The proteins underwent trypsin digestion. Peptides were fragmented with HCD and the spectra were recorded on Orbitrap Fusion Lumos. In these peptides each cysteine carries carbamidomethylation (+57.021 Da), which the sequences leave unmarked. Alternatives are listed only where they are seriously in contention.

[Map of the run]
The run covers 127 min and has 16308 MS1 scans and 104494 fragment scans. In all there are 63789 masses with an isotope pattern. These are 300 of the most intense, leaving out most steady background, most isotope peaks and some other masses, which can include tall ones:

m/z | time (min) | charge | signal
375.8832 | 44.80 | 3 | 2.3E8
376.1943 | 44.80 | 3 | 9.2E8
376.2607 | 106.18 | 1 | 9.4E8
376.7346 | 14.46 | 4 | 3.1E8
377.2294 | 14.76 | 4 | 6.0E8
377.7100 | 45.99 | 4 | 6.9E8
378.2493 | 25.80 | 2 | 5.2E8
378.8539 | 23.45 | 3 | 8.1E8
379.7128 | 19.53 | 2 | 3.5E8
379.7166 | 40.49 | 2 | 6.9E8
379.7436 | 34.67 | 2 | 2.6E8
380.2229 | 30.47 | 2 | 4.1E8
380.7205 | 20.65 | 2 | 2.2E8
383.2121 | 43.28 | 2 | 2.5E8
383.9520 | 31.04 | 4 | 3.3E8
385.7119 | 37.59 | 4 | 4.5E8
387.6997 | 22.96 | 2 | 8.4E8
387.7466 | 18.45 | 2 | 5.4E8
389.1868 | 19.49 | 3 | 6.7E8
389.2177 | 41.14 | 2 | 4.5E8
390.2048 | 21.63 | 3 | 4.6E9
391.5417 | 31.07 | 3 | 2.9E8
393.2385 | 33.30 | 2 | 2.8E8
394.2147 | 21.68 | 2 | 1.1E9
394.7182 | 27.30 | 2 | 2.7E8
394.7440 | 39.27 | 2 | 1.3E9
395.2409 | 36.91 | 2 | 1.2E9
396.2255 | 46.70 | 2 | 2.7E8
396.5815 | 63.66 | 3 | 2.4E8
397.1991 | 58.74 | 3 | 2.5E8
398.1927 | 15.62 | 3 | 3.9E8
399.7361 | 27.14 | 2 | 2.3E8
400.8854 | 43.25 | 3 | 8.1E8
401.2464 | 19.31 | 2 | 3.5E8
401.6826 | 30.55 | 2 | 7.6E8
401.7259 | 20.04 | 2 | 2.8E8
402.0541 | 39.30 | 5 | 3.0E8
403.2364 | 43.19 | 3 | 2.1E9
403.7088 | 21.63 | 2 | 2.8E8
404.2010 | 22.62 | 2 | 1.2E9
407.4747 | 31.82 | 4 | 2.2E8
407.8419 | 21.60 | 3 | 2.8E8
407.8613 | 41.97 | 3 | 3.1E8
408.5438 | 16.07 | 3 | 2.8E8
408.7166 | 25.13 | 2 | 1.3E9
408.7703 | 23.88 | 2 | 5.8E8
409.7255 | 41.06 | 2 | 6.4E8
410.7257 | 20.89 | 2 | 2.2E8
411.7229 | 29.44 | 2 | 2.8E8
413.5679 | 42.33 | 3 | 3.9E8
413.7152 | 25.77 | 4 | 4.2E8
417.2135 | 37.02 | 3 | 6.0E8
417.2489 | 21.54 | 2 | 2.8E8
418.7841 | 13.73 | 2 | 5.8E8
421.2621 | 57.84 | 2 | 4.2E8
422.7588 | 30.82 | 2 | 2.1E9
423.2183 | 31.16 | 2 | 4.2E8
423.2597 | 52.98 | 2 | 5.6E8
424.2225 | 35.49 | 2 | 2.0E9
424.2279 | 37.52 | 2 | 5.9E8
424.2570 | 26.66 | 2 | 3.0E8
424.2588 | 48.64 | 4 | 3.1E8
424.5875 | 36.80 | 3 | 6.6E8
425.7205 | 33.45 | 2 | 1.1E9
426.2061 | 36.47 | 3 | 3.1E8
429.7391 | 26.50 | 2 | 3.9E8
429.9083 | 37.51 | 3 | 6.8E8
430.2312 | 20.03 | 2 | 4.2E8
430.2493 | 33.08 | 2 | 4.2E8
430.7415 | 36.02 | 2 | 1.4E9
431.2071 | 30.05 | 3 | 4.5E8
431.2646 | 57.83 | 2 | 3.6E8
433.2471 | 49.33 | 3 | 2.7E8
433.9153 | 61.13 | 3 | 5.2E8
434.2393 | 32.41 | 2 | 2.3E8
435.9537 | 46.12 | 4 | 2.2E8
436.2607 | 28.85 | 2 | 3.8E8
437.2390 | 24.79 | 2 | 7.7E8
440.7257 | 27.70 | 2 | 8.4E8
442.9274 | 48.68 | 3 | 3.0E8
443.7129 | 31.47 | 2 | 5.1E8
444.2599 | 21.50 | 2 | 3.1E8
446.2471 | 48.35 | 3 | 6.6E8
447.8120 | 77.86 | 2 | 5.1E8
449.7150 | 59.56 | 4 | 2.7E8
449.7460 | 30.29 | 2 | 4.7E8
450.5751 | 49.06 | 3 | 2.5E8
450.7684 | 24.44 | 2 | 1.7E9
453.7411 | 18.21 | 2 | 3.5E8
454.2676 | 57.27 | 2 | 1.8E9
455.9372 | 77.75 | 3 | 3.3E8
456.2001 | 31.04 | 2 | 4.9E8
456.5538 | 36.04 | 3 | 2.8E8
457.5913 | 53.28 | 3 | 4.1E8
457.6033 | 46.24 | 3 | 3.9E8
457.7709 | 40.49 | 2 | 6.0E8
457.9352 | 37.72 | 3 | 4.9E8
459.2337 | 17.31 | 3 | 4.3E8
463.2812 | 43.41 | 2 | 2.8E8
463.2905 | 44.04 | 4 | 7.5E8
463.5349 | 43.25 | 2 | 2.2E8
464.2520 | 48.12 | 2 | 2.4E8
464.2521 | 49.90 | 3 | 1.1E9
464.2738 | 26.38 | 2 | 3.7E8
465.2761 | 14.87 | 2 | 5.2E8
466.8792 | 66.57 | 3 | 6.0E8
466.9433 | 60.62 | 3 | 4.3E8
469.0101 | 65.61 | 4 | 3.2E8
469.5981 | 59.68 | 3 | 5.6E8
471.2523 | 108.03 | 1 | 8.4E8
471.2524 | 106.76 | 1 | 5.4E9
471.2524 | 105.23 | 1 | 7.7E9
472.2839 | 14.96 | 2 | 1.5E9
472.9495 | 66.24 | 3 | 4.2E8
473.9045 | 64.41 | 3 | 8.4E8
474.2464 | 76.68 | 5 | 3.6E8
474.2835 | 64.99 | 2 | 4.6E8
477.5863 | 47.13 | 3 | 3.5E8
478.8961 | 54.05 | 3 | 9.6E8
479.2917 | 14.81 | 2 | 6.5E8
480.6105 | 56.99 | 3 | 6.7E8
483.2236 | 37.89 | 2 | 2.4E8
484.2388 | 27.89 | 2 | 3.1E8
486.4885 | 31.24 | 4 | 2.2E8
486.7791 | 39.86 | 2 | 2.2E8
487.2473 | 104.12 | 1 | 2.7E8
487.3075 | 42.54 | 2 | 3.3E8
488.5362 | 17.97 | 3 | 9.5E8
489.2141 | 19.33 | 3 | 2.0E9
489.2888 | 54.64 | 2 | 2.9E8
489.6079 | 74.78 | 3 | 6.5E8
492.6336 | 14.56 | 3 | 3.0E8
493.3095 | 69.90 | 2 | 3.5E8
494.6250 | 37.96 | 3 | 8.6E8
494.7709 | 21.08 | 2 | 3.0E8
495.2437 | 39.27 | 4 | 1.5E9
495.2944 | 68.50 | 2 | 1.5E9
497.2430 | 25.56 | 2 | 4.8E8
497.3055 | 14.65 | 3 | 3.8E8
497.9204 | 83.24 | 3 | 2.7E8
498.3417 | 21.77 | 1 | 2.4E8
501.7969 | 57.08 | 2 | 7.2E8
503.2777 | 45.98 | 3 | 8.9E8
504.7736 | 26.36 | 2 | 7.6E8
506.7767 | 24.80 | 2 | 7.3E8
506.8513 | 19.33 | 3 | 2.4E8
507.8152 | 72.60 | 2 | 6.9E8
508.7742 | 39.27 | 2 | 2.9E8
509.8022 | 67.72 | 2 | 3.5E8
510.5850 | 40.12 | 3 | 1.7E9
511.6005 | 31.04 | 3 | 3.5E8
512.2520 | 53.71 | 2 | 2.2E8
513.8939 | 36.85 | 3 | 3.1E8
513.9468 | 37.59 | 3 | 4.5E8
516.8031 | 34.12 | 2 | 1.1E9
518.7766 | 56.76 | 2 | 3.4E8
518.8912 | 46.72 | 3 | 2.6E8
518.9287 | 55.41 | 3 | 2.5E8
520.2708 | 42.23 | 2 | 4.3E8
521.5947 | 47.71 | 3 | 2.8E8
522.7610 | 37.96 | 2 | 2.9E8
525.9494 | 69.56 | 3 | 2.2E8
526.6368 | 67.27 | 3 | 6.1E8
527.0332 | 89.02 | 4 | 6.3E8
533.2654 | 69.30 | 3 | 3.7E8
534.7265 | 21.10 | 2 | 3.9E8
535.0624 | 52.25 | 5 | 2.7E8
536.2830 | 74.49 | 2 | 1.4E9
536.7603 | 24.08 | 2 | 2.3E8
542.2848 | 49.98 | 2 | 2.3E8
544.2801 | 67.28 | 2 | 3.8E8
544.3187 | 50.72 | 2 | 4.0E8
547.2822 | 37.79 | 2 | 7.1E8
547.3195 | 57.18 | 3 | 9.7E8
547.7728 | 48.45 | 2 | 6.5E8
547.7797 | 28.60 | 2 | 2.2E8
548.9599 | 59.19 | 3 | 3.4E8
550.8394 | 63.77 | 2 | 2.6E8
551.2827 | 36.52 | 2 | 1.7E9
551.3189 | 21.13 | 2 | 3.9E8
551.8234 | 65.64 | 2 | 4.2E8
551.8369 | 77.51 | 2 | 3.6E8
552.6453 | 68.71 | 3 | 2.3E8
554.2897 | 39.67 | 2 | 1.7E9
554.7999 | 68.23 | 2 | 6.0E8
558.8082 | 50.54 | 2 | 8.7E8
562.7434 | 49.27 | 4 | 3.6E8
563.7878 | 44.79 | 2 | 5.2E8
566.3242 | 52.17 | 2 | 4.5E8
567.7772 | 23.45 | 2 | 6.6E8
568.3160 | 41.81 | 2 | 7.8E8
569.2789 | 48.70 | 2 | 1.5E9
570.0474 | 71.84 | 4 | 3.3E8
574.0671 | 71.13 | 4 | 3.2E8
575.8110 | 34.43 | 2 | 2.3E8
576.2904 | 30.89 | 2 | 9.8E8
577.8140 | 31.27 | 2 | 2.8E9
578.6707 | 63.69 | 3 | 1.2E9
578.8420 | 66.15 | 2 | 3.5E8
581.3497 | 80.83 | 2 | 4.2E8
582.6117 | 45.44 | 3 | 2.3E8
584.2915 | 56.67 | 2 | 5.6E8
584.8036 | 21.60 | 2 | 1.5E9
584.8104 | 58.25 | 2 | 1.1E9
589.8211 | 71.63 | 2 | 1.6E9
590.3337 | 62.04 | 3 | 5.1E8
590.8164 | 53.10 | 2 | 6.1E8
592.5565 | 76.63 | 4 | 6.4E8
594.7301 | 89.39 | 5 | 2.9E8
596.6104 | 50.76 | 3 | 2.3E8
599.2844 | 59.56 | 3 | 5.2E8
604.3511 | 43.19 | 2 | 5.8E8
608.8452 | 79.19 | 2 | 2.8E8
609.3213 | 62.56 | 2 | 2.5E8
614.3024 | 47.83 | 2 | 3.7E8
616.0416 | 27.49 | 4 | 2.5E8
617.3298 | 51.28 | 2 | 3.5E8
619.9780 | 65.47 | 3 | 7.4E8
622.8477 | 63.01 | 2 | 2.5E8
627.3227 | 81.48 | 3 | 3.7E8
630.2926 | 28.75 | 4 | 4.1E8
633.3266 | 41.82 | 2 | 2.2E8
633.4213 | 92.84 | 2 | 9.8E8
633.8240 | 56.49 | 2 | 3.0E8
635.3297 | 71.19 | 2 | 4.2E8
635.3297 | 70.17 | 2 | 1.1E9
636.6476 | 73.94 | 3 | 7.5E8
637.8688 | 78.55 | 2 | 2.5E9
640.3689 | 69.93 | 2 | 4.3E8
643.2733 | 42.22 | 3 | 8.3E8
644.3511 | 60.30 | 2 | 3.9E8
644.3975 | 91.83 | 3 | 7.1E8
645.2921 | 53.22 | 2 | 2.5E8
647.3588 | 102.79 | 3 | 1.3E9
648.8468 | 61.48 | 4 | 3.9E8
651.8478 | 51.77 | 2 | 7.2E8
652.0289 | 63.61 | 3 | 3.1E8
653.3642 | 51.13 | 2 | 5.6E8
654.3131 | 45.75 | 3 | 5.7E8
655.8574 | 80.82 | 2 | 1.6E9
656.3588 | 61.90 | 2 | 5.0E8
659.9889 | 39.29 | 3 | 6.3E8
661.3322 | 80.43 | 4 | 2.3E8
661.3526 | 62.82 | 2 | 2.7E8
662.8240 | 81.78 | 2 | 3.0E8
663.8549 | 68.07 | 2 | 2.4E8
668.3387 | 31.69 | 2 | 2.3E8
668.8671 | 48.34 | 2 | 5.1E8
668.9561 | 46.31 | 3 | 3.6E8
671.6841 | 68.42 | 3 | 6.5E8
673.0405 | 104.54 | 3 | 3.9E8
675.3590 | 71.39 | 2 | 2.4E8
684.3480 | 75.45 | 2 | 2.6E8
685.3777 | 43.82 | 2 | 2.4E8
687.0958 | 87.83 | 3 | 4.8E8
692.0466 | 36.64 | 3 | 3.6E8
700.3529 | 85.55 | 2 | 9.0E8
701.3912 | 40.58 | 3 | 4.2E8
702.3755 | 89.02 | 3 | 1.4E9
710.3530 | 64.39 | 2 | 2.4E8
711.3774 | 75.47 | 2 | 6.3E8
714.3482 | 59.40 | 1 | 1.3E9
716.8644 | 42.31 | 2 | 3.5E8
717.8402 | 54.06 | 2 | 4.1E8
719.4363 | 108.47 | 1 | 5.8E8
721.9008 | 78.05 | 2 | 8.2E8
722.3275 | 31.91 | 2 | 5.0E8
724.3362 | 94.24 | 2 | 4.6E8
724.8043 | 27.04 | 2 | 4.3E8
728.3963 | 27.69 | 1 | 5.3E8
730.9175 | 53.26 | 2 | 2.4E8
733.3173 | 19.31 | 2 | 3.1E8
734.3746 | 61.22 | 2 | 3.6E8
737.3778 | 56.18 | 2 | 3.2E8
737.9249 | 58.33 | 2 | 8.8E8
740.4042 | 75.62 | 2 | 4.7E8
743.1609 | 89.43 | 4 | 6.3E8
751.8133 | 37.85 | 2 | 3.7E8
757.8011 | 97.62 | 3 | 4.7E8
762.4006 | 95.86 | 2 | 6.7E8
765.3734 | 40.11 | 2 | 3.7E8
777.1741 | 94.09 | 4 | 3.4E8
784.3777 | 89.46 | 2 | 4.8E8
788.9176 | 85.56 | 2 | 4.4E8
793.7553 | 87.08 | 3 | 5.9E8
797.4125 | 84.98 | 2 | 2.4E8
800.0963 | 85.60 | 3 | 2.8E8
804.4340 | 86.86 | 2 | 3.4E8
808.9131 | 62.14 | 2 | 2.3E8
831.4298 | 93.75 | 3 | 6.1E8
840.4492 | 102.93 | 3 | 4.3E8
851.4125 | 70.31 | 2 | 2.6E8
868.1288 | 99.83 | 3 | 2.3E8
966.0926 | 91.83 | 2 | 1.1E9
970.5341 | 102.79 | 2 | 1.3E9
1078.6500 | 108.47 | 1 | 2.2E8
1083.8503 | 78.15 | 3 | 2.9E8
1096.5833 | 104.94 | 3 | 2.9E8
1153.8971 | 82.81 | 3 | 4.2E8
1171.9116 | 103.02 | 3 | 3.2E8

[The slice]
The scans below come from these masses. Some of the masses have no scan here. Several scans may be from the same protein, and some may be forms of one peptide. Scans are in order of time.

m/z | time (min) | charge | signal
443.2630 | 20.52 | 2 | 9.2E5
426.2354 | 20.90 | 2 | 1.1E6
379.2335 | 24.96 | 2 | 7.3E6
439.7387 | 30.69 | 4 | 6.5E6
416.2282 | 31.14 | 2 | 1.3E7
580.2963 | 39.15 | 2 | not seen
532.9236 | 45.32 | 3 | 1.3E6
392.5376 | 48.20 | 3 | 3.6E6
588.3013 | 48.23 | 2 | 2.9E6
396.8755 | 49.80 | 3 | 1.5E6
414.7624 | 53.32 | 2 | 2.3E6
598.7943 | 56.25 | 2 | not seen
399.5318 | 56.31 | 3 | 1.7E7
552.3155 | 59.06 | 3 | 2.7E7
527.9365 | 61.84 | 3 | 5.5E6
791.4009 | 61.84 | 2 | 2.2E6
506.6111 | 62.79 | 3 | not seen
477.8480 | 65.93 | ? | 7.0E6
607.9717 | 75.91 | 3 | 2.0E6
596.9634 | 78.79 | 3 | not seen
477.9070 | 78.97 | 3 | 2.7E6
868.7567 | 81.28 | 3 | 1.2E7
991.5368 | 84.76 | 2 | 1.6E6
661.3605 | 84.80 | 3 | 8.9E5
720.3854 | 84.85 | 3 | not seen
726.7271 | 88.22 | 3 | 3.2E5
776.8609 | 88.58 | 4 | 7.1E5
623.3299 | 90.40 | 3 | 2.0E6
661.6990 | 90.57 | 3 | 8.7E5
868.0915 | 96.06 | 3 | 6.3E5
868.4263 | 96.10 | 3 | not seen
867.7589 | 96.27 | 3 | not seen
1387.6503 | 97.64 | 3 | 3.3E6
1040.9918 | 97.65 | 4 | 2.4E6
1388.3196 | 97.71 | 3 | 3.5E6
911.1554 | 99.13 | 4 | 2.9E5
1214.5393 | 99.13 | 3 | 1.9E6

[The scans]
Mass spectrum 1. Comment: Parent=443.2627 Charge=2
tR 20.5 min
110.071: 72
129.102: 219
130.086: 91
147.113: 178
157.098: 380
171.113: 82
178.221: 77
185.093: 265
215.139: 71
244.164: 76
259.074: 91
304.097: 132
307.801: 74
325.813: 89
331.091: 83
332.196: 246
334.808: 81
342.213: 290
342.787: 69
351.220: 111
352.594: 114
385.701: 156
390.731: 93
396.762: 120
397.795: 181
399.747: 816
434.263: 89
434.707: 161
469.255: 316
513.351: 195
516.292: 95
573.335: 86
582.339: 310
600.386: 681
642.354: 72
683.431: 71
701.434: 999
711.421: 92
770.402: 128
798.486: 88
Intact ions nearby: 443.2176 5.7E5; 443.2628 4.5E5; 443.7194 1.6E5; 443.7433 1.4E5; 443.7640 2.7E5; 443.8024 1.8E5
Peak annotations: y1 (147.113); y2 (244.164); y4 (513.351); y5 (600.386); y6 (701.434); y6++ (351.220); y7 (798.486); y7++ (399.747); b2 (185.093); b6 (642.354); y1-H2O (129.102); y1-NH3 (130.086); y6-H2O (683.431); y6-H2O++ (342.213); a2 (157.098); precursor-H2O++ (434.263)
Sequence: SPTSLRPK
Est. probability: 0.99
Not ruled out: -

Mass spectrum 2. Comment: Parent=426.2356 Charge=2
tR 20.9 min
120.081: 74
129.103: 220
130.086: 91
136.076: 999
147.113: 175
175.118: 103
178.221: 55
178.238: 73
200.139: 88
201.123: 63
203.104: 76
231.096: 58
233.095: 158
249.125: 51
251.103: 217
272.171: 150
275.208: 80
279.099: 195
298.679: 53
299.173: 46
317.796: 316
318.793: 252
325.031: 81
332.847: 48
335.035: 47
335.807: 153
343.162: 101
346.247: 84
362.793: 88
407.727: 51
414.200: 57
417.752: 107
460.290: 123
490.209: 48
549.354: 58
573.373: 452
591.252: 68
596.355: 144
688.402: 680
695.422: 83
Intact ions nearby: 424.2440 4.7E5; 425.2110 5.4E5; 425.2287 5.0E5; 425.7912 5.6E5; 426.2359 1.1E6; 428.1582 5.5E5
Peak annotations: y1 (147.113); y2 (275.208); y3 (346.247); y4 (460.290); y5 (573.373); y6 (688.402); b2 (279.099); y1-H2O (129.103); y1-NH3 (130.086); a2 (251.103); int(AK) (200.139); int(LNA) (299.173); int(DLN) (343.162); int(DLNA) (414.200); Imm-Y (136.076)
Sequence: YDLNAKK
Est. probability: 0.99
Not ruled out: -

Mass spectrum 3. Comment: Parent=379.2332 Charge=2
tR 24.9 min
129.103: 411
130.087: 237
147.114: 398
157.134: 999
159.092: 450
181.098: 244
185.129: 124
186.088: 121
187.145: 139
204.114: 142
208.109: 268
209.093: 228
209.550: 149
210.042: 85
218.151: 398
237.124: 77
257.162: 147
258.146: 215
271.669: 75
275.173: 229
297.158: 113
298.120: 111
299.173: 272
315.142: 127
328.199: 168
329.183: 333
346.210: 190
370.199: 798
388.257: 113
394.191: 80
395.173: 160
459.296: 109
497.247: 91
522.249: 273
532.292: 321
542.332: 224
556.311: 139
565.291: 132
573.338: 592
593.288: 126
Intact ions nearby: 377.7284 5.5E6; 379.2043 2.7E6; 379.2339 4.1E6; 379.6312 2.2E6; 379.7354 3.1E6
Peak annotations: y1 (147.114); y2 (275.173); y3 (388.257); y4 (459.296); y5 (573.338); b2 (185.129); b3 (299.173); y1-H2O (129.103); y1-NH3 (130.087); y2-H2O (257.162); y2-NH3 (258.146); y5-NH3 (556.311); a2 (157.134)
Sequence: AINAIQK
Est. probability: 0.99
Not ruled out: -

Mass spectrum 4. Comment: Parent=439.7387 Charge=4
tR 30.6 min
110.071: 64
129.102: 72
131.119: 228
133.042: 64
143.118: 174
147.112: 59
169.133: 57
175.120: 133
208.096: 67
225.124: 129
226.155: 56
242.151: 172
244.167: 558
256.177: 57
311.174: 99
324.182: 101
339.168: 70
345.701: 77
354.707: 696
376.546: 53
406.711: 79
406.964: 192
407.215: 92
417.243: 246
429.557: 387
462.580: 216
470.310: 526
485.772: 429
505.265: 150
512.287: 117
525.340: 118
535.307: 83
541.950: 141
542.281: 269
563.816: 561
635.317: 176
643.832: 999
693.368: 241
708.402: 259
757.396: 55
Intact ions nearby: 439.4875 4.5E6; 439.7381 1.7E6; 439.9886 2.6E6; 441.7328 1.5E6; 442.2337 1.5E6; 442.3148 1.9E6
Peak annotations: y1 (175.120); y8++ (417.243); y9++ (485.772); y9+++ (324.182); y10++ (535.307); y11++ (563.816); y12++ (643.832); y12+++ (429.557); y13++ (693.368); y13+++ (462.580); y15++ (757.396); y15+++ (505.265); b2 (242.151); y12-NH3++ (635.317); b2-NH3 (225.124); Imm-H (110.071); Imm-C(cam) (133.042)
Sequence: LQGAVCGVHGGPPPPRR as its M+1 isotope
Est. probability: 0.99
Not ruled out: -

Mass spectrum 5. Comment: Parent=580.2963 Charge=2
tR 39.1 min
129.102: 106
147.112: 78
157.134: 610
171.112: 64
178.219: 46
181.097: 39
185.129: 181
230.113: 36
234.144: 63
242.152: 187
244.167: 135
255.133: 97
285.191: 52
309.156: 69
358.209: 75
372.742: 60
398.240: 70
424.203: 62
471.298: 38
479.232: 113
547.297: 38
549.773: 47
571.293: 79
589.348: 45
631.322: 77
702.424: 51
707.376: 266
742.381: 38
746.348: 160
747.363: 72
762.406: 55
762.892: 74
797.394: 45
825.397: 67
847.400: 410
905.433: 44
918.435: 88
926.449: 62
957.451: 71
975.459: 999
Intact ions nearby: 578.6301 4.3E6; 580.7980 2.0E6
Peak annotations: y1 (147.112); y2 (244.167); y3 (358.209); y4 (471.298); y5 (631.322); y6 (746.348); y7 (847.400); y7++ (424.203); y8 (918.435); y9 (975.459); b2 (185.129); b3 (242.152); y1-H2O (129.102); y9-H2O (957.451); y9-H2O++ (479.232); a2 (157.134); precursor-H2O++ (571.293); int(LG) (171.112); int(GAT) (230.113)
Sequence: ALGATDCLNPK
Est. probability: 0.99
Not ruled out: -

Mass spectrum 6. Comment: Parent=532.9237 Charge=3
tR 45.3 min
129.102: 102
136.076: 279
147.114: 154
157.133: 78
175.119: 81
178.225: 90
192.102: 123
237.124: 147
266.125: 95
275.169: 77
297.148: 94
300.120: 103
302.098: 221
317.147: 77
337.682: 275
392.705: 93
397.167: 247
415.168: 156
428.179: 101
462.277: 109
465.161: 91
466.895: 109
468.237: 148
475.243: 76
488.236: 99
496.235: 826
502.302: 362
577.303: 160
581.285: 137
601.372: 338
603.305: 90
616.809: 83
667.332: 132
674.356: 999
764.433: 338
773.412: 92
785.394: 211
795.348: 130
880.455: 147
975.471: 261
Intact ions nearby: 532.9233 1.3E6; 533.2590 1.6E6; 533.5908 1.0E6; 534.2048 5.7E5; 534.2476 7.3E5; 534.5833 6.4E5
Peak annotations: y1 (147.114); y4 (462.277); y5 (577.303); y6 (674.356); y6++ (337.682); b3 (266.125); b4 (397.167); b5 (496.235); b6++ (297.148); b8 (795.348); y1-H2O (129.102); y7-NH3 (785.394); y7-H2O++ (392.705); a5 (468.237); int(PSD) (300.120); int(PDMA) (415.168); int(PSDQ) (428.179)
Sequence: AGHMVPSDQPDMALK
Est. probability: 0.99
Not ruled out: -
Probably co-isolated: DGEYVVEVR [z=2] - y1 (175.119); b3 (302.098); b4 (465.161); y4 (502.302); y5 (601.372); y6 (764.433)

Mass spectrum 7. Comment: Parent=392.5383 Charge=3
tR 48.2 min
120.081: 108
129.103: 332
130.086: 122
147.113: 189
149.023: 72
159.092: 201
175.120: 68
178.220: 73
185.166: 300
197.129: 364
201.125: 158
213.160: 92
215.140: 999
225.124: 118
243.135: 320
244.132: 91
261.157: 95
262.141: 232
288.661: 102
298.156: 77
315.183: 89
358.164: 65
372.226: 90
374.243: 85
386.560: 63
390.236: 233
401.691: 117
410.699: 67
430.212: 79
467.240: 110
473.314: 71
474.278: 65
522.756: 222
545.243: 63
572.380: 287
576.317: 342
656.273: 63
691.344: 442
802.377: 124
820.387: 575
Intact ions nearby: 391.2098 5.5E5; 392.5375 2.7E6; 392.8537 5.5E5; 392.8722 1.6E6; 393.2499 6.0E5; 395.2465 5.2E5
Peak annotations: y1 (147.113); y2 (262.141); y3 (390.236); y4 (576.317); y4++ (288.661); y5 (691.344); y6 (820.387); y6++ (410.699); y7++ (467.240); b2 (243.135); y1-H2O (129.103); y1-NH3 (130.086); y2-H2O (244.132); y3-H2O (372.226); y6-H2O (802.377); y6-H2O++ (401.691); y8-H2O++ (522.756); b2-H2O (225.124); a2 (215.140); int(WK) (315.183); int(LED) (358.164); int(DWK) (430.212); Imm-W (159.092)
Sequence: IELEDWKDK
Est. probability: 0.99
Not ruled out: -

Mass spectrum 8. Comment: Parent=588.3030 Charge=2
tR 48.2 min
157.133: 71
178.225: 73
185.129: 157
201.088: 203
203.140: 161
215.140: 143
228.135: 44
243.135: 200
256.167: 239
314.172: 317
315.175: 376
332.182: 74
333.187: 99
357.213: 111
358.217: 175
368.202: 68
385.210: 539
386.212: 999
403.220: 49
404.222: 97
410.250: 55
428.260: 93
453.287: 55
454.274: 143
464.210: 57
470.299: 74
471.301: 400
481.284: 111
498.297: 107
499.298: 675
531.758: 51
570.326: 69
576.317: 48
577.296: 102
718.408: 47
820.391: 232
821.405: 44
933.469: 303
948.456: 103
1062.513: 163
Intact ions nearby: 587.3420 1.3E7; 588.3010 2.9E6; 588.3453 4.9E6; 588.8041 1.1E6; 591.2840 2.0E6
Same neutral mass as scan 7, at another charge and at about the same time. Shared peaks include scan 7's b2, y4 and y6.
Peak annotations: y4 (576.317); y6 (820.391); y7 (933.469); y8 (1062.513); y8++ (531.758); b2 (243.135); a2 (215.140)
Sequence: IELEDWKDK
Est. probability: 0.98
Not ruled out: -

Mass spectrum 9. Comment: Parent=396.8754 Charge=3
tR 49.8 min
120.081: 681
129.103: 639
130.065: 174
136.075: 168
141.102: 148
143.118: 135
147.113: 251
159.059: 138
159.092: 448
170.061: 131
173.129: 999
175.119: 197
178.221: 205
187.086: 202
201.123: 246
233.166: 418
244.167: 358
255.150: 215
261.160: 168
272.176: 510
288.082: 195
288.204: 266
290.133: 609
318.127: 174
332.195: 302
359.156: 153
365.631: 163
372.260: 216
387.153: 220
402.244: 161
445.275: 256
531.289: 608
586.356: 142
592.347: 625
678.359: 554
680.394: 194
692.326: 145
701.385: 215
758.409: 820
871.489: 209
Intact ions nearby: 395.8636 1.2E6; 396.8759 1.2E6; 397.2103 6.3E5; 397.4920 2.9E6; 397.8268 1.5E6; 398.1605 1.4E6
Peak annotations: y1 (147.113); y2 (244.167); y3 (372.260); y5 (586.356); y6 (701.385); y7 (758.409); y8 (871.489); b2 (318.127); y1-H2O (129.103); a2 (290.133); int(GDD) (288.082); int(GDDV) (387.153); Imm-W (159.092)
Sequence: MWLGDDVKPK
Est. probability: 0.99
Not ruled out: -

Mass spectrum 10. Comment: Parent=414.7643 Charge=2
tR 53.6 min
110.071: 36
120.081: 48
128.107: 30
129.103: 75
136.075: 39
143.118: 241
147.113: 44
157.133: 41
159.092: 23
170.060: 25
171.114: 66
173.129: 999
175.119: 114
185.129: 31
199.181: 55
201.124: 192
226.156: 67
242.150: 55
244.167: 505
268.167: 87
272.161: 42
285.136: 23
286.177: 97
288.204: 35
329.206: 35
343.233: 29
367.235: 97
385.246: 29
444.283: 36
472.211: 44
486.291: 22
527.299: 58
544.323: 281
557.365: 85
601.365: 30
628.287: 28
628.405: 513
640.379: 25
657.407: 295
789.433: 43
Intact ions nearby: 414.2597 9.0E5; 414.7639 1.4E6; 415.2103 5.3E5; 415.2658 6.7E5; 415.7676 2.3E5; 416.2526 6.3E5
Peak annotations: y1 (147.113); y2 (244.167); y3 (343.233); y4 (444.283); y5 (557.365); y6 (628.405); b2 (201.124); b3 (272.161); b4 (385.246); b5 (486.291); y1-H2O (129.103); y2-H2O (226.156); b4-H2O (367.235); a2 (173.129); int(IA-CO) (157.133); int(IA) (185.129); int(ALT-H2O) (268.167); int(ALT) (286.177)
Sequence: SIALTVPK
Est. probability: 0.99
Not ruled out: -

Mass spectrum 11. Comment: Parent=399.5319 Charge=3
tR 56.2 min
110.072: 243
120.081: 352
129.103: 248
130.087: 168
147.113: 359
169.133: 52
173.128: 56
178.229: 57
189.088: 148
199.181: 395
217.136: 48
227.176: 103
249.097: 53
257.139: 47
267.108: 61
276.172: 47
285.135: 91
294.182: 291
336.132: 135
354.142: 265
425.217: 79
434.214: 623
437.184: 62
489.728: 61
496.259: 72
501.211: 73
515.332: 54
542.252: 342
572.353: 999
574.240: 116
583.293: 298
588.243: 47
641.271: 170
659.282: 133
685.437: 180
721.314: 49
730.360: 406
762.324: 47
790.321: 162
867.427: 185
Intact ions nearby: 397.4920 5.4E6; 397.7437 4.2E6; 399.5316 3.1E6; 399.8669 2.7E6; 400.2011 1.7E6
Peak annotations: y1 (147.113); y2 (294.182); y4 (496.259); y5 (583.293); y6 (730.360); y7 (867.427); y7++ (434.214); y9++ (542.252); y1-H2O (129.103); y1-NH3 (130.087); y2-H2O (276.172); y8-H2O++ (489.728); a2 (173.128); int(EH-H2O) (249.097); int(HF-CO) (257.139); int(EH) (267.108); int(HF) (285.135); int(SEH-H2O) (336.132); int(SEH) (354.142); int(FSAM) (437.184); int(SEHF) (501.211); Imm-H (110.072); Imm-F (120.081)
Sequence: ISEHFSAMFK
Est. probability: 0.99
Not ruled out: -

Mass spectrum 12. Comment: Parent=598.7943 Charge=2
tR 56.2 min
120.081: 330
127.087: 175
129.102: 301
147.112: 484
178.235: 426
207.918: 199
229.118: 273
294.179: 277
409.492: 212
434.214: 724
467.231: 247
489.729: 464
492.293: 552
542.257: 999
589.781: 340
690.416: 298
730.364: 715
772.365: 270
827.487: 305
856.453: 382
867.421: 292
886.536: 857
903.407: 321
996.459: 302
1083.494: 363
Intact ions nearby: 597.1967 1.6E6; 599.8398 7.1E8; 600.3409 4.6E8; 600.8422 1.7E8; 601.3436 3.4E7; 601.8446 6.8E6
The same neutral mass as scan 11, in a different charge state and at about the same time. Recurring here: that scan's y1, y2, y6, y7, y7++ and y9++.
Peak annotations: y1 (147.112); y2 (294.179); y6 (730.364); y7 (867.421); y7++ (434.214); y8 (996.459); y9 (1083.494); y9++ (542.257); b4 (467.231); b7 (772.365); b8 (903.407); y1-H2O (129.102); y8-H2O++ (489.729); precursor-H2O++ (589.781); Imm-F (120.081)
Sequence: ISEHFSAMFK
Est. probability: 0.99
Not ruled out: -

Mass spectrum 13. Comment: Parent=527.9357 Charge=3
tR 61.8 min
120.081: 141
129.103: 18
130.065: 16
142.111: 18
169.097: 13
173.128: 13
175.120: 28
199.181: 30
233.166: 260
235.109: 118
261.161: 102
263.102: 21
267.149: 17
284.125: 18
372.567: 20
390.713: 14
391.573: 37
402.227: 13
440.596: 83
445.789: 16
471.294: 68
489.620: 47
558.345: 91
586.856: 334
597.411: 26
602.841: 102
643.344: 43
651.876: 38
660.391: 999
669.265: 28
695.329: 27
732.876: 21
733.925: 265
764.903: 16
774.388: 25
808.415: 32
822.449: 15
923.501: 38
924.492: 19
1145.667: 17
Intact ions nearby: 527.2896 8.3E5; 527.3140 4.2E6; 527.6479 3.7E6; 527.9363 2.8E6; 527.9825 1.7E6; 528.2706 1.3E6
Peak annotations: y5 (471.294); y7 (643.344); y8 (774.388); b6 (695.329); b7 (808.415); y1-H2O (129.103); b3-H2O (267.149)
Sequence: GNIHICLMGDPGVAK
Est. probability: 0.85
Not ruled out: other (0.15)
Source protein: DNA replication licensing factor MCM7 (Mcm7, Q61881)

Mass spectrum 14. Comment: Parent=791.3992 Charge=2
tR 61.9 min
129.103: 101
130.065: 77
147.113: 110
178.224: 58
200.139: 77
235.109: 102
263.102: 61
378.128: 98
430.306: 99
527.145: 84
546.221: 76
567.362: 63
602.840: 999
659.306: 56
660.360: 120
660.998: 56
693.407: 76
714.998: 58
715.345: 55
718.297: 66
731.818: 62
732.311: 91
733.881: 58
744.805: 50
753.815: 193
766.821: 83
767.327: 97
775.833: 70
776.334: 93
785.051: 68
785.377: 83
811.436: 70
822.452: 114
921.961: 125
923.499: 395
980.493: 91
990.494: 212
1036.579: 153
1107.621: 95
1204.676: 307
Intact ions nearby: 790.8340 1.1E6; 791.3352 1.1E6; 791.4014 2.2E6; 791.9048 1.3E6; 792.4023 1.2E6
Peak annotations: y1 (147.113); y5 (693.407); y6 (822.452); y7 (923.499); y8 (1036.579); y9 (1107.621); y10 (1204.676); y10++ (602.840); y11++ (660.360); b2 (263.102); b3 (378.128); b5 (546.221); b6 (659.306); y1-H2O (129.103); a2 (235.109)
Sequence: DFDPALTEYVQRK
Est. probability: 0.99
Not ruled out: -

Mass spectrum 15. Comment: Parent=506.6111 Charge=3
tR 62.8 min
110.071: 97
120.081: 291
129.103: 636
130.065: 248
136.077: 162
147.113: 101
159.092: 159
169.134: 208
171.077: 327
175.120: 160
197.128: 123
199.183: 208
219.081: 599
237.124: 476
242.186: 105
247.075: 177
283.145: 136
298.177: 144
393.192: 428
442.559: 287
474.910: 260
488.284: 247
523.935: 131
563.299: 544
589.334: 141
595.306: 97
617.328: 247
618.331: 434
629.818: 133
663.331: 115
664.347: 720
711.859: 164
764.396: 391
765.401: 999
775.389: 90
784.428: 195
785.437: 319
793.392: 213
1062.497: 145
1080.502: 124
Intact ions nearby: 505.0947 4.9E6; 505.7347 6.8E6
Peak annotations: y1 (175.120); y3 (393.192); y5 (563.299); y6 (664.347); y7 (793.392); b2 (242.186); y9-H2O (1062.497); y11-H2O++ (629.818); int(PVT) (298.177); Imm-W (159.092)
Sequence: IKPVTWETGISMR
Est. probability: 0.99
Not ruled out: -

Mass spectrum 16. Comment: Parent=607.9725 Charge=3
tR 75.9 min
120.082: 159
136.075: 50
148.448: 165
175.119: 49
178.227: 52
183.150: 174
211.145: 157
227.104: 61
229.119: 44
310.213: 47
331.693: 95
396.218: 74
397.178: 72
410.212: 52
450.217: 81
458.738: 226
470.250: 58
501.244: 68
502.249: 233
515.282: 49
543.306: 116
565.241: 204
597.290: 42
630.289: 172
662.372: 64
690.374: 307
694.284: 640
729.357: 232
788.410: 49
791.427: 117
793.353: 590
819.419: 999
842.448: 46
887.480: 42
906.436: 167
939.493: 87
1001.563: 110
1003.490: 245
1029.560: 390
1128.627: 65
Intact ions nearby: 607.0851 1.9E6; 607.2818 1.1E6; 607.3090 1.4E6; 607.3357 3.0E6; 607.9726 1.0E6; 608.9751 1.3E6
Peak annotations: y1 (175.119); y3 (450.217); y4 (565.241); y5 (694.284); y6 (793.353); y6++ (397.178); y7 (906.436); y8 (1003.490); y8++ (502.249); b4 (543.306); b5 (690.374); b6 (819.419); b6++ (410.212); b7++ (458.738); b8 (1029.560); b8++ (515.282); b9 (1128.627); y4-CH4SO (501.244); y5-CH4SO (630.289); y6-CH4SO (729.357); y8-CH4SO (939.493); y8-CH4SO++ (470.250); a6 (791.427); a8 (1001.563); int(PL-CO) (183.150); int(PL) (211.145); int(EP) (227.104); int(VE) (229.119); int(PLV) (310.213); Imm-F (120.082)
Sequence: LRSWFEPLVEDM(ox)QR
Est. probability: 0.99
Not ruled out: -

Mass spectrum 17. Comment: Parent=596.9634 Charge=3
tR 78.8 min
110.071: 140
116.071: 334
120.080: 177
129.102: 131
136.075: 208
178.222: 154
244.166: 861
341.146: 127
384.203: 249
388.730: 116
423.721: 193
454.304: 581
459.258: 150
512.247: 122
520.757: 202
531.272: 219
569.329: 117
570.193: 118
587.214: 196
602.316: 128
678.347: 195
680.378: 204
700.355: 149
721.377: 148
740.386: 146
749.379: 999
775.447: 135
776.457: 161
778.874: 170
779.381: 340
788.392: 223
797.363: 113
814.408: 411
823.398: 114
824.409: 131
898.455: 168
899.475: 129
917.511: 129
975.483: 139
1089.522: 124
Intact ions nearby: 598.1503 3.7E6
Peak annotations: y2 (244.166); y4 (454.304); y5 (569.329); y7 (814.408); y9++ (520.757); b3 (384.203); b4 (531.272); b5 (678.347); b6 (749.379); b7++ (423.721); b8 (975.483); b9 (1089.522); y1-H2O (129.102); y9-NH3++ (512.247); int(PEN) (341.146); int(PENMD) (587.214); Imm-H (110.071); Imm-F (120.080)
Sequence: FVHFFAPENMDPIPK
Est. probability: 0.99
Not ruled out: -

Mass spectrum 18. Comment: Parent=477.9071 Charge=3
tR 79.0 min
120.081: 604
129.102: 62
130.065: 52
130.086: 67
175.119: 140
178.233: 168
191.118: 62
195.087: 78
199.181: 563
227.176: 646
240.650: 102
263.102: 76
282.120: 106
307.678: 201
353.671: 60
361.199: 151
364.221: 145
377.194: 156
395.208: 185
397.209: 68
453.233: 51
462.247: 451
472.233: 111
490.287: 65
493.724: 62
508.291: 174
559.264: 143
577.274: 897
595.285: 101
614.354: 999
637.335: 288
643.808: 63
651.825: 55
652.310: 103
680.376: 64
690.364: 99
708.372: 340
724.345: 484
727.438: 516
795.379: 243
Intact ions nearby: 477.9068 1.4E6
Peak annotations: y1 (175.119); y2 (361.199); y3 (462.247); y4 (577.274); y5 (724.345); y6 (795.379); b2 (195.087); b3 (282.120); b4 (395.208); b5 (508.291); b6 (637.335); b7 (708.372); y4-H2O (559.264); y5-H2O++ (353.671); b4-H2O (377.194); b5-H2O (490.287); b7-H2O (690.364); a7 (680.376); precursor-NH3+++ (472.233); int(LI-CO) (199.181); int(LI) (227.176); int(FD) (263.102); Imm-F (120.081)
Sequence: GHSLIEAFDTWR
Est. probability: 0.99
Not ruled out: -

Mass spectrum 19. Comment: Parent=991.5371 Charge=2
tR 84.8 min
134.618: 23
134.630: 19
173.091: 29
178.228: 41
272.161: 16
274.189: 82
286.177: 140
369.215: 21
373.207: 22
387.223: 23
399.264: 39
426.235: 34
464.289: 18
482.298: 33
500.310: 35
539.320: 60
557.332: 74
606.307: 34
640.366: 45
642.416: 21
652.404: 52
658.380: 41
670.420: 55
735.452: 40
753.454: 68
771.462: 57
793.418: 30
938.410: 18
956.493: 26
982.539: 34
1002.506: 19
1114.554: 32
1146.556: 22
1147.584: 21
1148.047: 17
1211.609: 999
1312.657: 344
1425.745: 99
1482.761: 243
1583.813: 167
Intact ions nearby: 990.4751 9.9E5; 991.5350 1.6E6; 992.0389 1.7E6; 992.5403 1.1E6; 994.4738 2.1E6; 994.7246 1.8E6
Peak annotations: y2 (274.189); y6 (793.418); y7 (956.493); y9 (1114.554); y10 (1211.609); y10++ (606.307); y11 (1312.657); y12 (1425.745); y13 (1482.761); y14 (1583.813); b2 (173.091); b3 (286.177); b4 (399.264); b5 (500.310); b6 (557.332); b7 (670.420); b8 (771.462); b5-H2O (482.298); b6-H2O (539.320); b7-H2O (652.404); b8-H2O (753.454); a7 (642.416); precursor-H2O++ (982.539); int(LTG) (272.161); int(GLTP) (369.215); int(TGLT) (373.207)
Sequence: TALLTGLTPGTYYQLDVR
Est. probability: 0.99
Not ruled out: -

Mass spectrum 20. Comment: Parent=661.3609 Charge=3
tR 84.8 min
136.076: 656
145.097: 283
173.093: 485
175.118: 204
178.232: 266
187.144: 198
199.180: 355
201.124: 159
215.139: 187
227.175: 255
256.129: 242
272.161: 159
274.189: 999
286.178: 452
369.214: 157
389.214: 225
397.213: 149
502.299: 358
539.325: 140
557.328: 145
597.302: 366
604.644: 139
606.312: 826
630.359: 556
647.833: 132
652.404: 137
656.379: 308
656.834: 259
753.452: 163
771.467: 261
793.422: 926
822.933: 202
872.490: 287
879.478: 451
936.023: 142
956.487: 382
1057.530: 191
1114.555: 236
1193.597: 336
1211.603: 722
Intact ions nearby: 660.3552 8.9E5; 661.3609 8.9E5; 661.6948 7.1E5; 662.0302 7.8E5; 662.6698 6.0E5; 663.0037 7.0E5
The same neutral mass as scan 19, at another charge and at about the same time. The peaks in common include that scan's b6, b8, y2, y6, y7, y9, y10 and y10++.
Peak annotations: y1 (175.118); y2 (274.189); y3 (389.214); y4 (502.299); y5 (630.359); y6 (793.422); y6++ (397.213); y7 (956.487); y8 (1057.530); y9 (1114.555); y10 (1211.603); y10++ (606.312); y11++ (656.834); b2 (173.093); b3 (286.178); b6 (557.328); b8 (771.467); y10-H2O (1193.597); y10-H2O++ (597.302); y11-H2O++ (647.833); b6-H2O (539.325); b7-H2O (652.404); b8-H2O (753.452); a2 (145.097); int(LT-CO) (187.144); int(LL-CO) (199.180); int(LT) (215.139); int(LL) (227.175); int(TPG) (256.129); int(LTG) (272.161); int(GLTP) (369.214); Imm-Y (136.076)
Sequence: TALLTGLTPGTYYQLDVR
Est. probability: 0.99
Not ruled out: -

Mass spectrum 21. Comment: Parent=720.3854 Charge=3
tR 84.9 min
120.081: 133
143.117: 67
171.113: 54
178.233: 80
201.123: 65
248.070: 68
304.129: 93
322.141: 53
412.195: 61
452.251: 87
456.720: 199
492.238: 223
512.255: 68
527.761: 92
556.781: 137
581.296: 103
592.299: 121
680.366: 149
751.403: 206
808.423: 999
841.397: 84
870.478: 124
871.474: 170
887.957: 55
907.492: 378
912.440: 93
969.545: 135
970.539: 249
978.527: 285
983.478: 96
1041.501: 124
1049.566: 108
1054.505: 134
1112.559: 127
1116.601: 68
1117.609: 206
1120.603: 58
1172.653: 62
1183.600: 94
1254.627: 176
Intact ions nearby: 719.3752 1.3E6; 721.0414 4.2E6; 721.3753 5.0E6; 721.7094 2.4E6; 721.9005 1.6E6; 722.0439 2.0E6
Peak annotations: y10 (1172.653); y16++ (887.957); b2 (171.113); a2 (143.117)
Sequence: AVTIASAVNCPLYVVHVMSK
Est. probability: 0.60
Not ruled out: other (0.40)
Probably co-isolated: LSPITSDPTEAAAVGAVEASFK [z=3] - b2 (201.123); y4 (452.251); y5 (581.296); y6 (680.366); y7 (751.403); y8 (808.423); y9 (907.492); y10 (978.527); y11 (1049.566); y12 (1120.603); b13 (1254.627)

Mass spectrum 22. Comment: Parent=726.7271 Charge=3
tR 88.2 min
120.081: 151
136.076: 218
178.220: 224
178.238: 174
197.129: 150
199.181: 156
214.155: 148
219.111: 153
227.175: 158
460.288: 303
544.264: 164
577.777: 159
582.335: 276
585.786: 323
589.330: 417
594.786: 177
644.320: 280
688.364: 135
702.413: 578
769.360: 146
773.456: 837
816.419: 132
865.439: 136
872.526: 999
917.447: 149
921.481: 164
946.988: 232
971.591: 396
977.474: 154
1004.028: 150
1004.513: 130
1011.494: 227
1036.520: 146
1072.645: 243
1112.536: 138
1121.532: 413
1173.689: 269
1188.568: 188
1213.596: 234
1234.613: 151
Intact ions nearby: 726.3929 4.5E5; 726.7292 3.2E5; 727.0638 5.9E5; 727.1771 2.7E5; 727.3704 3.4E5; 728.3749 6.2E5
Peak annotations: y4 (460.288); y5 (589.330); y6 (702.413); y7 (773.456); y8 (872.526); y9 (971.591); y10 (1072.645); y11 (1173.689); b12-H2O (1188.568); a2 (214.155); Imm-F (120.081)
Sequence: QLGGGFQSTQTTVVAIEALTR as its M+1 isotope
Est. probability: 0.90
Not ruled out: -

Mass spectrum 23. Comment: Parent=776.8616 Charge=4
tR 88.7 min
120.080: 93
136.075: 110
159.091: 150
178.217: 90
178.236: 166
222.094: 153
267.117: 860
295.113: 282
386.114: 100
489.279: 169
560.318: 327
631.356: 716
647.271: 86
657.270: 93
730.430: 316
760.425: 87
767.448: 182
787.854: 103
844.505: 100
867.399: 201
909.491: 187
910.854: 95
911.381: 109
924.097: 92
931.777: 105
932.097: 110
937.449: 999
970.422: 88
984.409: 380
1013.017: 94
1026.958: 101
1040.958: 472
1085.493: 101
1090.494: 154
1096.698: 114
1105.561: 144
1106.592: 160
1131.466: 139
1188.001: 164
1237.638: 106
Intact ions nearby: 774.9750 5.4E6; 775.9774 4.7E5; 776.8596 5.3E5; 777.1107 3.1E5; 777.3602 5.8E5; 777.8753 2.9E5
Peak annotations: y4 (489.279); y5 (560.318); y6 (631.356); y7 (730.430); y22+++ (867.399); y24+++ (937.449); b2 (295.113); b18++ (1131.466); b19++ (1188.001); a2 (267.117); Imm-F (120.080); Imm-Y (136.075)
Sequence: MYPIDFEKDDDTNFHMDFIVAASNLR
Est. probability: 0.90
Not ruled out: -

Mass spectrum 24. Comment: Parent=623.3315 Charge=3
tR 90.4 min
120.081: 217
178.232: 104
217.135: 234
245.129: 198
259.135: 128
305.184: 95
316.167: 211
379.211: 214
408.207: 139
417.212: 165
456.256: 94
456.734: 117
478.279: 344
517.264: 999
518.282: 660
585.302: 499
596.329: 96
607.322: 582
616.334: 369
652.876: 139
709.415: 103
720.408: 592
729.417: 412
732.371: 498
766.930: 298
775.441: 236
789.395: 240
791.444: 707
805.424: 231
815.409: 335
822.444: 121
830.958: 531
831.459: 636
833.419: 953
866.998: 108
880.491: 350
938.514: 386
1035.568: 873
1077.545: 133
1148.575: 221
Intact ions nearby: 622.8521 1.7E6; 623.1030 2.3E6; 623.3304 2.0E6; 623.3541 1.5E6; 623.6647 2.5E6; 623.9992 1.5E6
Peak annotations: y3 (379.211); y4 (478.279); y5 (607.322); y6 (720.408); y7 (791.444); y8 (938.514); y9 (1035.568); y9++ (518.282); b4 (456.256); b5 (585.302); b6 (732.371); b7 (833.419); b7++ (417.212); b9 (1077.545); b10 (1148.575); b7-H2O (815.409); b7-H2O++ (408.207); b8-H2O++ (456.734); a7 (805.424); int(PF-CO) (217.135); int(PF) (245.129); int(PFA) (316.167); Imm-F (120.081)
Sequence: RDALEFTPFAIEVGFR
Est. probability: 0.99
Not ruled out: -
Probably co-isolated: KDIVTNNGVIHLIDQVLVPDSAK [z=4] - y3 (305.184); y5 (517.264); y6 (616.334); y7 (729.417)

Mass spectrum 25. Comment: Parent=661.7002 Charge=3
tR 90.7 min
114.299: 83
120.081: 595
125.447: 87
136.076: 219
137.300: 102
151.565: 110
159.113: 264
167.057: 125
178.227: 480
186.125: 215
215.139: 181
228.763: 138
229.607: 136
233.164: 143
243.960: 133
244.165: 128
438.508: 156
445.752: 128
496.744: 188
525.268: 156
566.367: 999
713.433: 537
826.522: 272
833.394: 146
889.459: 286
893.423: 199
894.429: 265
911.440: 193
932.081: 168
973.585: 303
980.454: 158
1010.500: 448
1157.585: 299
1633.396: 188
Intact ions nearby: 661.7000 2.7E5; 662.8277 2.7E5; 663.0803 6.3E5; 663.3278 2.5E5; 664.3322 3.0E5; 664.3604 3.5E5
Peak annotations: y2 (244.165); y5 (566.367); y6 (713.433); y7 (826.522); y8 (973.585); b9 (911.440); b10 (1010.500); b11 (1157.585); b9-H2O (893.423); Imm-F (120.081)
Sequence: CPEPLGGLSVFIFPPKPK
Est. probability: 0.90
Not ruled out: -

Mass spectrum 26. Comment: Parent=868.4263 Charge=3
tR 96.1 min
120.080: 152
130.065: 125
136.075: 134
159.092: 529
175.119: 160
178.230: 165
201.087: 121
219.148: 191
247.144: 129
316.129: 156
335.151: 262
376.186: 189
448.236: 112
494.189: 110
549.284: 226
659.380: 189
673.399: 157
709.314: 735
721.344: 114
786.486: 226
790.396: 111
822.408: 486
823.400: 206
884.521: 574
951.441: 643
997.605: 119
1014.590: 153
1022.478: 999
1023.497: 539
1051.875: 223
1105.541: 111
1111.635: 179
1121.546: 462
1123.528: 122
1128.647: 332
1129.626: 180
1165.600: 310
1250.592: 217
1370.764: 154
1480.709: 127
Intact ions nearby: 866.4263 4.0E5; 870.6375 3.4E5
Peak annotations: y1 (175.119); y2 (335.151); y3 (448.236); y4 (549.284); y5 (709.314); y6 (822.408); y7 (951.441); y8 (1022.478); y9 (1121.546); y10 (1250.592); b2 (247.144); b3 (376.186); b6 (659.380); b11 (1165.600); b13 (1480.709); a2 (219.148); int(AE) (201.087); int(WE) (316.129); Imm-F (120.080); Imm-Y (136.075); Imm-W (159.092)
Sequence: FVELGLSNYAAWEVAEICTLCR as its M+2 isotope
Est. probability: 0.99
Not ruled out: -

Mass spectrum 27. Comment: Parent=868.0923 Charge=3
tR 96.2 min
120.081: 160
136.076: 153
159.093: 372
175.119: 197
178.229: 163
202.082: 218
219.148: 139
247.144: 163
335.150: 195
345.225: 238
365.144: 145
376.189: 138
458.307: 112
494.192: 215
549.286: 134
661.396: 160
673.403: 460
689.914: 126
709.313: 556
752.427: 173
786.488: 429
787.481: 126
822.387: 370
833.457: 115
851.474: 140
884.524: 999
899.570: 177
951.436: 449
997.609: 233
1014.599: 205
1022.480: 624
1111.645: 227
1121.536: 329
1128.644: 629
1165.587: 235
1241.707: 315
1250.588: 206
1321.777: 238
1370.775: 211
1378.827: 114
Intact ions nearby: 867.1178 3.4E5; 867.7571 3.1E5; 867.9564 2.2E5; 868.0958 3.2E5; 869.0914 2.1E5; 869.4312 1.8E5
Peak annotations: y1 (175.119); y2 (335.150); y4 (549.286); y5 (709.313); y6 (822.387); y7 (951.436); y8 (1022.480); y9 (1121.536); y10 (1250.588); b2 (247.144); b3 (376.189); b11 (1165.587); a2 (219.148); int(SN) (202.082); int(SNY) (365.144); Imm-F (120.081); Imm-Y (136.076); Imm-W (159.093)
Sequence: FVELGLSNYAAWEVAEICTLCR as its M+1 isotope
Est. probability: 0.99
Not ruled out: -

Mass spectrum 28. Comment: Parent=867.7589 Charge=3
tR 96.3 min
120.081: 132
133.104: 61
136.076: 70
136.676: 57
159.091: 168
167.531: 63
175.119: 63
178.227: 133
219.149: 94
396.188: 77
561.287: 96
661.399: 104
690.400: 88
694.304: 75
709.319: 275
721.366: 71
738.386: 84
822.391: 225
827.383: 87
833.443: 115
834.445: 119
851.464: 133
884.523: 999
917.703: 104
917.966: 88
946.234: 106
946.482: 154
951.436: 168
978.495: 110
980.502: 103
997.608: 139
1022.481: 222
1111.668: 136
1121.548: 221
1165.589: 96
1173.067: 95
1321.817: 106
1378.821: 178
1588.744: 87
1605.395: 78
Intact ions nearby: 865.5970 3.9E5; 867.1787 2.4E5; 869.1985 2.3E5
Peak annotations: y1 (175.119); y5 (709.319); y6 (822.391); y7 (951.436); y8 (1022.481); y9 (1121.548); b11 (1165.589); a2 (219.149); Imm-F (120.081); Imm-Y (136.076); Imm-W (159.091)
Sequence: FVELGLSNYAAWEVAEICTLCR
Est. probability: 0.90
Not ruled out: -

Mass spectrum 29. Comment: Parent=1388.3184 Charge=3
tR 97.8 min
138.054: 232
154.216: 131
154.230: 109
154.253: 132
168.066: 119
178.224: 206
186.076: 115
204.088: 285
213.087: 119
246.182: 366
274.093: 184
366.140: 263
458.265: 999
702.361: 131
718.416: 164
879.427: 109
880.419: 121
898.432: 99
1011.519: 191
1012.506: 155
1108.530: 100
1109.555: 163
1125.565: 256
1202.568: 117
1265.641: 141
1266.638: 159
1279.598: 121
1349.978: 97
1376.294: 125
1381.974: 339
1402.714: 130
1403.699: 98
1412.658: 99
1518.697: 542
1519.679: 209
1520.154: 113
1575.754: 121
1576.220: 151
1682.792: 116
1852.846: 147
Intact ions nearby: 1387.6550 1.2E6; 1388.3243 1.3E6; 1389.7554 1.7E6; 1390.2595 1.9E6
Peak annotations: y2 (246.182); y4 (458.265); y6 (718.416); y9 (1109.555); y11 (1265.641); y12 (1402.714); y20++ (1202.568); y24++ (1412.658); y26++ (1518.697); y29++ (1682.792); b8 (898.432); b9 (1011.519); b10 (1125.565); b8-H2O (880.419); b10-NH3 (1108.530); precursor-NH3+++ (1381.974); int(PD) (213.087); y11 iso1 (1266.638)
Sequence: IPDPSTWTLNPDASYVYYCAN(deam)ETVHGVEFDFIPDVK as its M+2 isotope
Est. probability: 0.90
Not ruled out: -

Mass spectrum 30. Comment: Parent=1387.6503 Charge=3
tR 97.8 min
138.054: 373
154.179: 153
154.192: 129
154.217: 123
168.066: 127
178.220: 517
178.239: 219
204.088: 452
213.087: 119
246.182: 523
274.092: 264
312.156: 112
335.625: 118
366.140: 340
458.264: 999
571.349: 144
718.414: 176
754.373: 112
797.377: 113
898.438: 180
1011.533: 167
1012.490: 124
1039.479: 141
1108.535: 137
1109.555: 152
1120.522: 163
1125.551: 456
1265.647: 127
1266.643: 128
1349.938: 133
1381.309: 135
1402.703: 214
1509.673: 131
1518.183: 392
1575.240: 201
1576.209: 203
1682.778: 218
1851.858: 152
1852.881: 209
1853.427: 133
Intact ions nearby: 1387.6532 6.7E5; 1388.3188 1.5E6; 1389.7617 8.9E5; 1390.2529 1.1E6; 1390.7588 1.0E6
Peak annotations: y2 (246.182); y4 (458.264); y5 (571.349); y6 (718.414); y9 (1109.555); y11 (1265.647); y12 (1402.703); y19++ (1120.522); y26++ (1518.183); y27++ (1575.240); b7 (797.377); b8 (898.438); b9 (1011.533); b10 (1125.551); b32++ (1851.858); y26-NH3++ (1509.673); b10-NH3 (1108.535); precursor-H2O+++ (1381.309); int(PD) (213.087); int(PDV) (312.156); y11 iso1 (1266.643)
Sequence: IPDPSTWTLNPDASYVYYCANETVHGVEFDFIPDVK as its M+1 isotope
Est. probability: 0.85
Not ruled out: other (0.15)

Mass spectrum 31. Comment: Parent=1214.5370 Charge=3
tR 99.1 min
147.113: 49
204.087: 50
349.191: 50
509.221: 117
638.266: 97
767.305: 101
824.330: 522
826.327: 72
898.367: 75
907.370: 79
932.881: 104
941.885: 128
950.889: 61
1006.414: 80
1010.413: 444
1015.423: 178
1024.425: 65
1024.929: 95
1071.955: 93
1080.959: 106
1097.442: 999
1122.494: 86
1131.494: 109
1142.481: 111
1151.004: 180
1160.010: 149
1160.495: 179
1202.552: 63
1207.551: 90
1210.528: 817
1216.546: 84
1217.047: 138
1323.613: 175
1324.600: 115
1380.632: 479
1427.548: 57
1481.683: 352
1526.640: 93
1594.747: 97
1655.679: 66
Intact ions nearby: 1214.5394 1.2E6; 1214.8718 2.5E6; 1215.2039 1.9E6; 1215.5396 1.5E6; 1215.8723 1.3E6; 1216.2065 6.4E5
Peak annotations: y1 (147.113); y3 (349.191); y4 (509.221); y5 (638.266); y6 (767.305); y7 (824.330); y8 (1010.413); y9 (1097.442); y10 (1210.528); y11 (1323.613); y12 (1380.632); y13 (1481.683); y14 (1594.747); b14 (1427.548); b15 (1526.640); b16 (1655.679); b18++ (907.370); b19++ (950.889); b20++ (1024.425); b21++ (1080.959); b22++ (1131.494); b23++ (1160.010); b24++ (1216.546); b18-H2O++ (898.367); b19-H2O++ (941.885); b20-H2O++ (1015.423); b21-H2O++ (1071.955); b22-H2O++ (1122.494); b23-H2O++ (1151.004); b24-H2O++ (1207.551); b20++ iso1 (1024.929); b24++ iso1 (1217.047)
Sequence: DSCQGDSGGPHVTEVEGTSFLTGIISWGEECAMK
Est. probability: 0.99
Not ruled out: -

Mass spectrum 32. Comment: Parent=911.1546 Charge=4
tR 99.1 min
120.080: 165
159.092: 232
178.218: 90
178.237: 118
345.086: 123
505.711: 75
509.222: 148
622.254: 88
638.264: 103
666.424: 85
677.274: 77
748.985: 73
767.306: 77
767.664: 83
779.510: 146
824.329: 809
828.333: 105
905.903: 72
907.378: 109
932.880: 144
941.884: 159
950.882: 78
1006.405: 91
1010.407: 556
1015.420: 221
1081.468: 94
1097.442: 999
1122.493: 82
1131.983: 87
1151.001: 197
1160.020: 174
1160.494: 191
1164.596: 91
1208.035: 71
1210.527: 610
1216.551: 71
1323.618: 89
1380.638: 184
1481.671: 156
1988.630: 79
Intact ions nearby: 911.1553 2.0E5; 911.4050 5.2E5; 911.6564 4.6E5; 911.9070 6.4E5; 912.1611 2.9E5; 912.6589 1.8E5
Same neutral mass as scan 31, at another charge and at about the same time. Shared peaks include scan 31's y6, y7, y8, y9, y10, y11, y12 and y13.
Peak annotations: y4 (509.222); y5 (638.264); y6 (767.306); y7 (824.329); y8 (1010.407); y8++ (505.711); y9 (1097.442); y10 (1210.527); y11 (1323.618); y12 (1380.638); y13 (1481.671); b16++ (828.333); b18++ (907.378); b19++ (950.882); b24++ (1216.551); b3-H2O (345.086); b19-H2O++ (941.884); b20-H2O++ (1015.420); b22-H2O++ (1122.493); b23-H2O++ (1151.001); b24-NH3++ (1208.035); Imm-F (120.080); Imm-W (159.092)
Sequence: DSCQGDSGGPHVTEVEGTSFLTGIISWGEECAMK
Est. probability: 0.90
Not ruled out: -

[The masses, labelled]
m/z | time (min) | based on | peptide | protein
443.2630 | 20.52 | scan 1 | SPTSLRPK | -
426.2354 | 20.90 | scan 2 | YDLNAKK | -
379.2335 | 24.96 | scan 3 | AINAIQK | -
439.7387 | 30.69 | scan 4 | LQGAVCGVHGGPPPPRR as its M+1 isotope | -
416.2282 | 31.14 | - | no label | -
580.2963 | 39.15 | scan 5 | ALGATDCLNPK | -
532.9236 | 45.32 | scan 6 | AGHMVPSDQPDMALK | -
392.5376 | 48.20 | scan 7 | IELEDWKDK | -
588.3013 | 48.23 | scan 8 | IELEDWKDK | -
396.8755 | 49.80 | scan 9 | MWLGDDVKPK | -
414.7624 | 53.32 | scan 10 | SIALTVPK | -
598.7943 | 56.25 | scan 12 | ISEHFSAMFK | -
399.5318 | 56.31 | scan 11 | ISEHFSAMFK | -
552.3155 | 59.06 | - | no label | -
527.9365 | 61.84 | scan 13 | GNIHICLMGDPGVAK | Mcm7
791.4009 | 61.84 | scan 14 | DFDPALTEYVQRK | -
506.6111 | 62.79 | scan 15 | IKPVTWETGISMR | -
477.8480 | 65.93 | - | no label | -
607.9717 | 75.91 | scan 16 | LRSWFEPLVEDM(ox)QR | -
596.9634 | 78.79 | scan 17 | FVHFFAPENMDPIPK | -
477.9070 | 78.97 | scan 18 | GHSLIEAFDTWR | -
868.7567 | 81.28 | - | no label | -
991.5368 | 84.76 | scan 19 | TALLTGLTPGTYYQLDVR | -
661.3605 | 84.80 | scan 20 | TALLTGLTPGTYYQLDVR | -
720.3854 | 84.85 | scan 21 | AVTIASAVNCPLYVVHVMSK (uncertain) | -
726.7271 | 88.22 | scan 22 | QLGGGFQSTQTTVVAIEALTR as its M+1 isotope | -
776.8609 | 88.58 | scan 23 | MYPIDFEKDDDTNFHMDFIVAASNLR | -
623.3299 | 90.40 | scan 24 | RDALEFTPFAIEVGFR | -
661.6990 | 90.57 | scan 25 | CPEPLGGLSVFIFPPKPK | -
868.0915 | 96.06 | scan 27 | FVELGLSNYAAWEVAEICTLCR as its M+1 isotope | -
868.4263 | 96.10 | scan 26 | FVELGLSNYAAWEVAEICTLCR as its M+2 isotope | -
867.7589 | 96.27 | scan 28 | FVELGLSNYAAWEVAEICTLCR | -
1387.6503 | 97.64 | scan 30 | IPDPSTWTLNPDASYVYYCANETVHGVEFDFIPDVK as its M+1 isotope | -
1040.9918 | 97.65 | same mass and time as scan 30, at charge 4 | IPDPSTWTLNPDASYVYYCANETVHGVEFDFIPDVK as its M+1 isotope | -
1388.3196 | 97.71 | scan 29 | IPDPSTWTLNPDASYVYYCAN(deam)ETVHGVEFDFIPDVK as its M+2 isotope | -
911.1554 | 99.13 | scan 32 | DSCQGDSGGPHVTEVEGTSFLTGIISWGEECAMK | -
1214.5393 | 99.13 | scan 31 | DSCQGDSGGPHVTEVEGTSFLTGIISWGEECAMK | -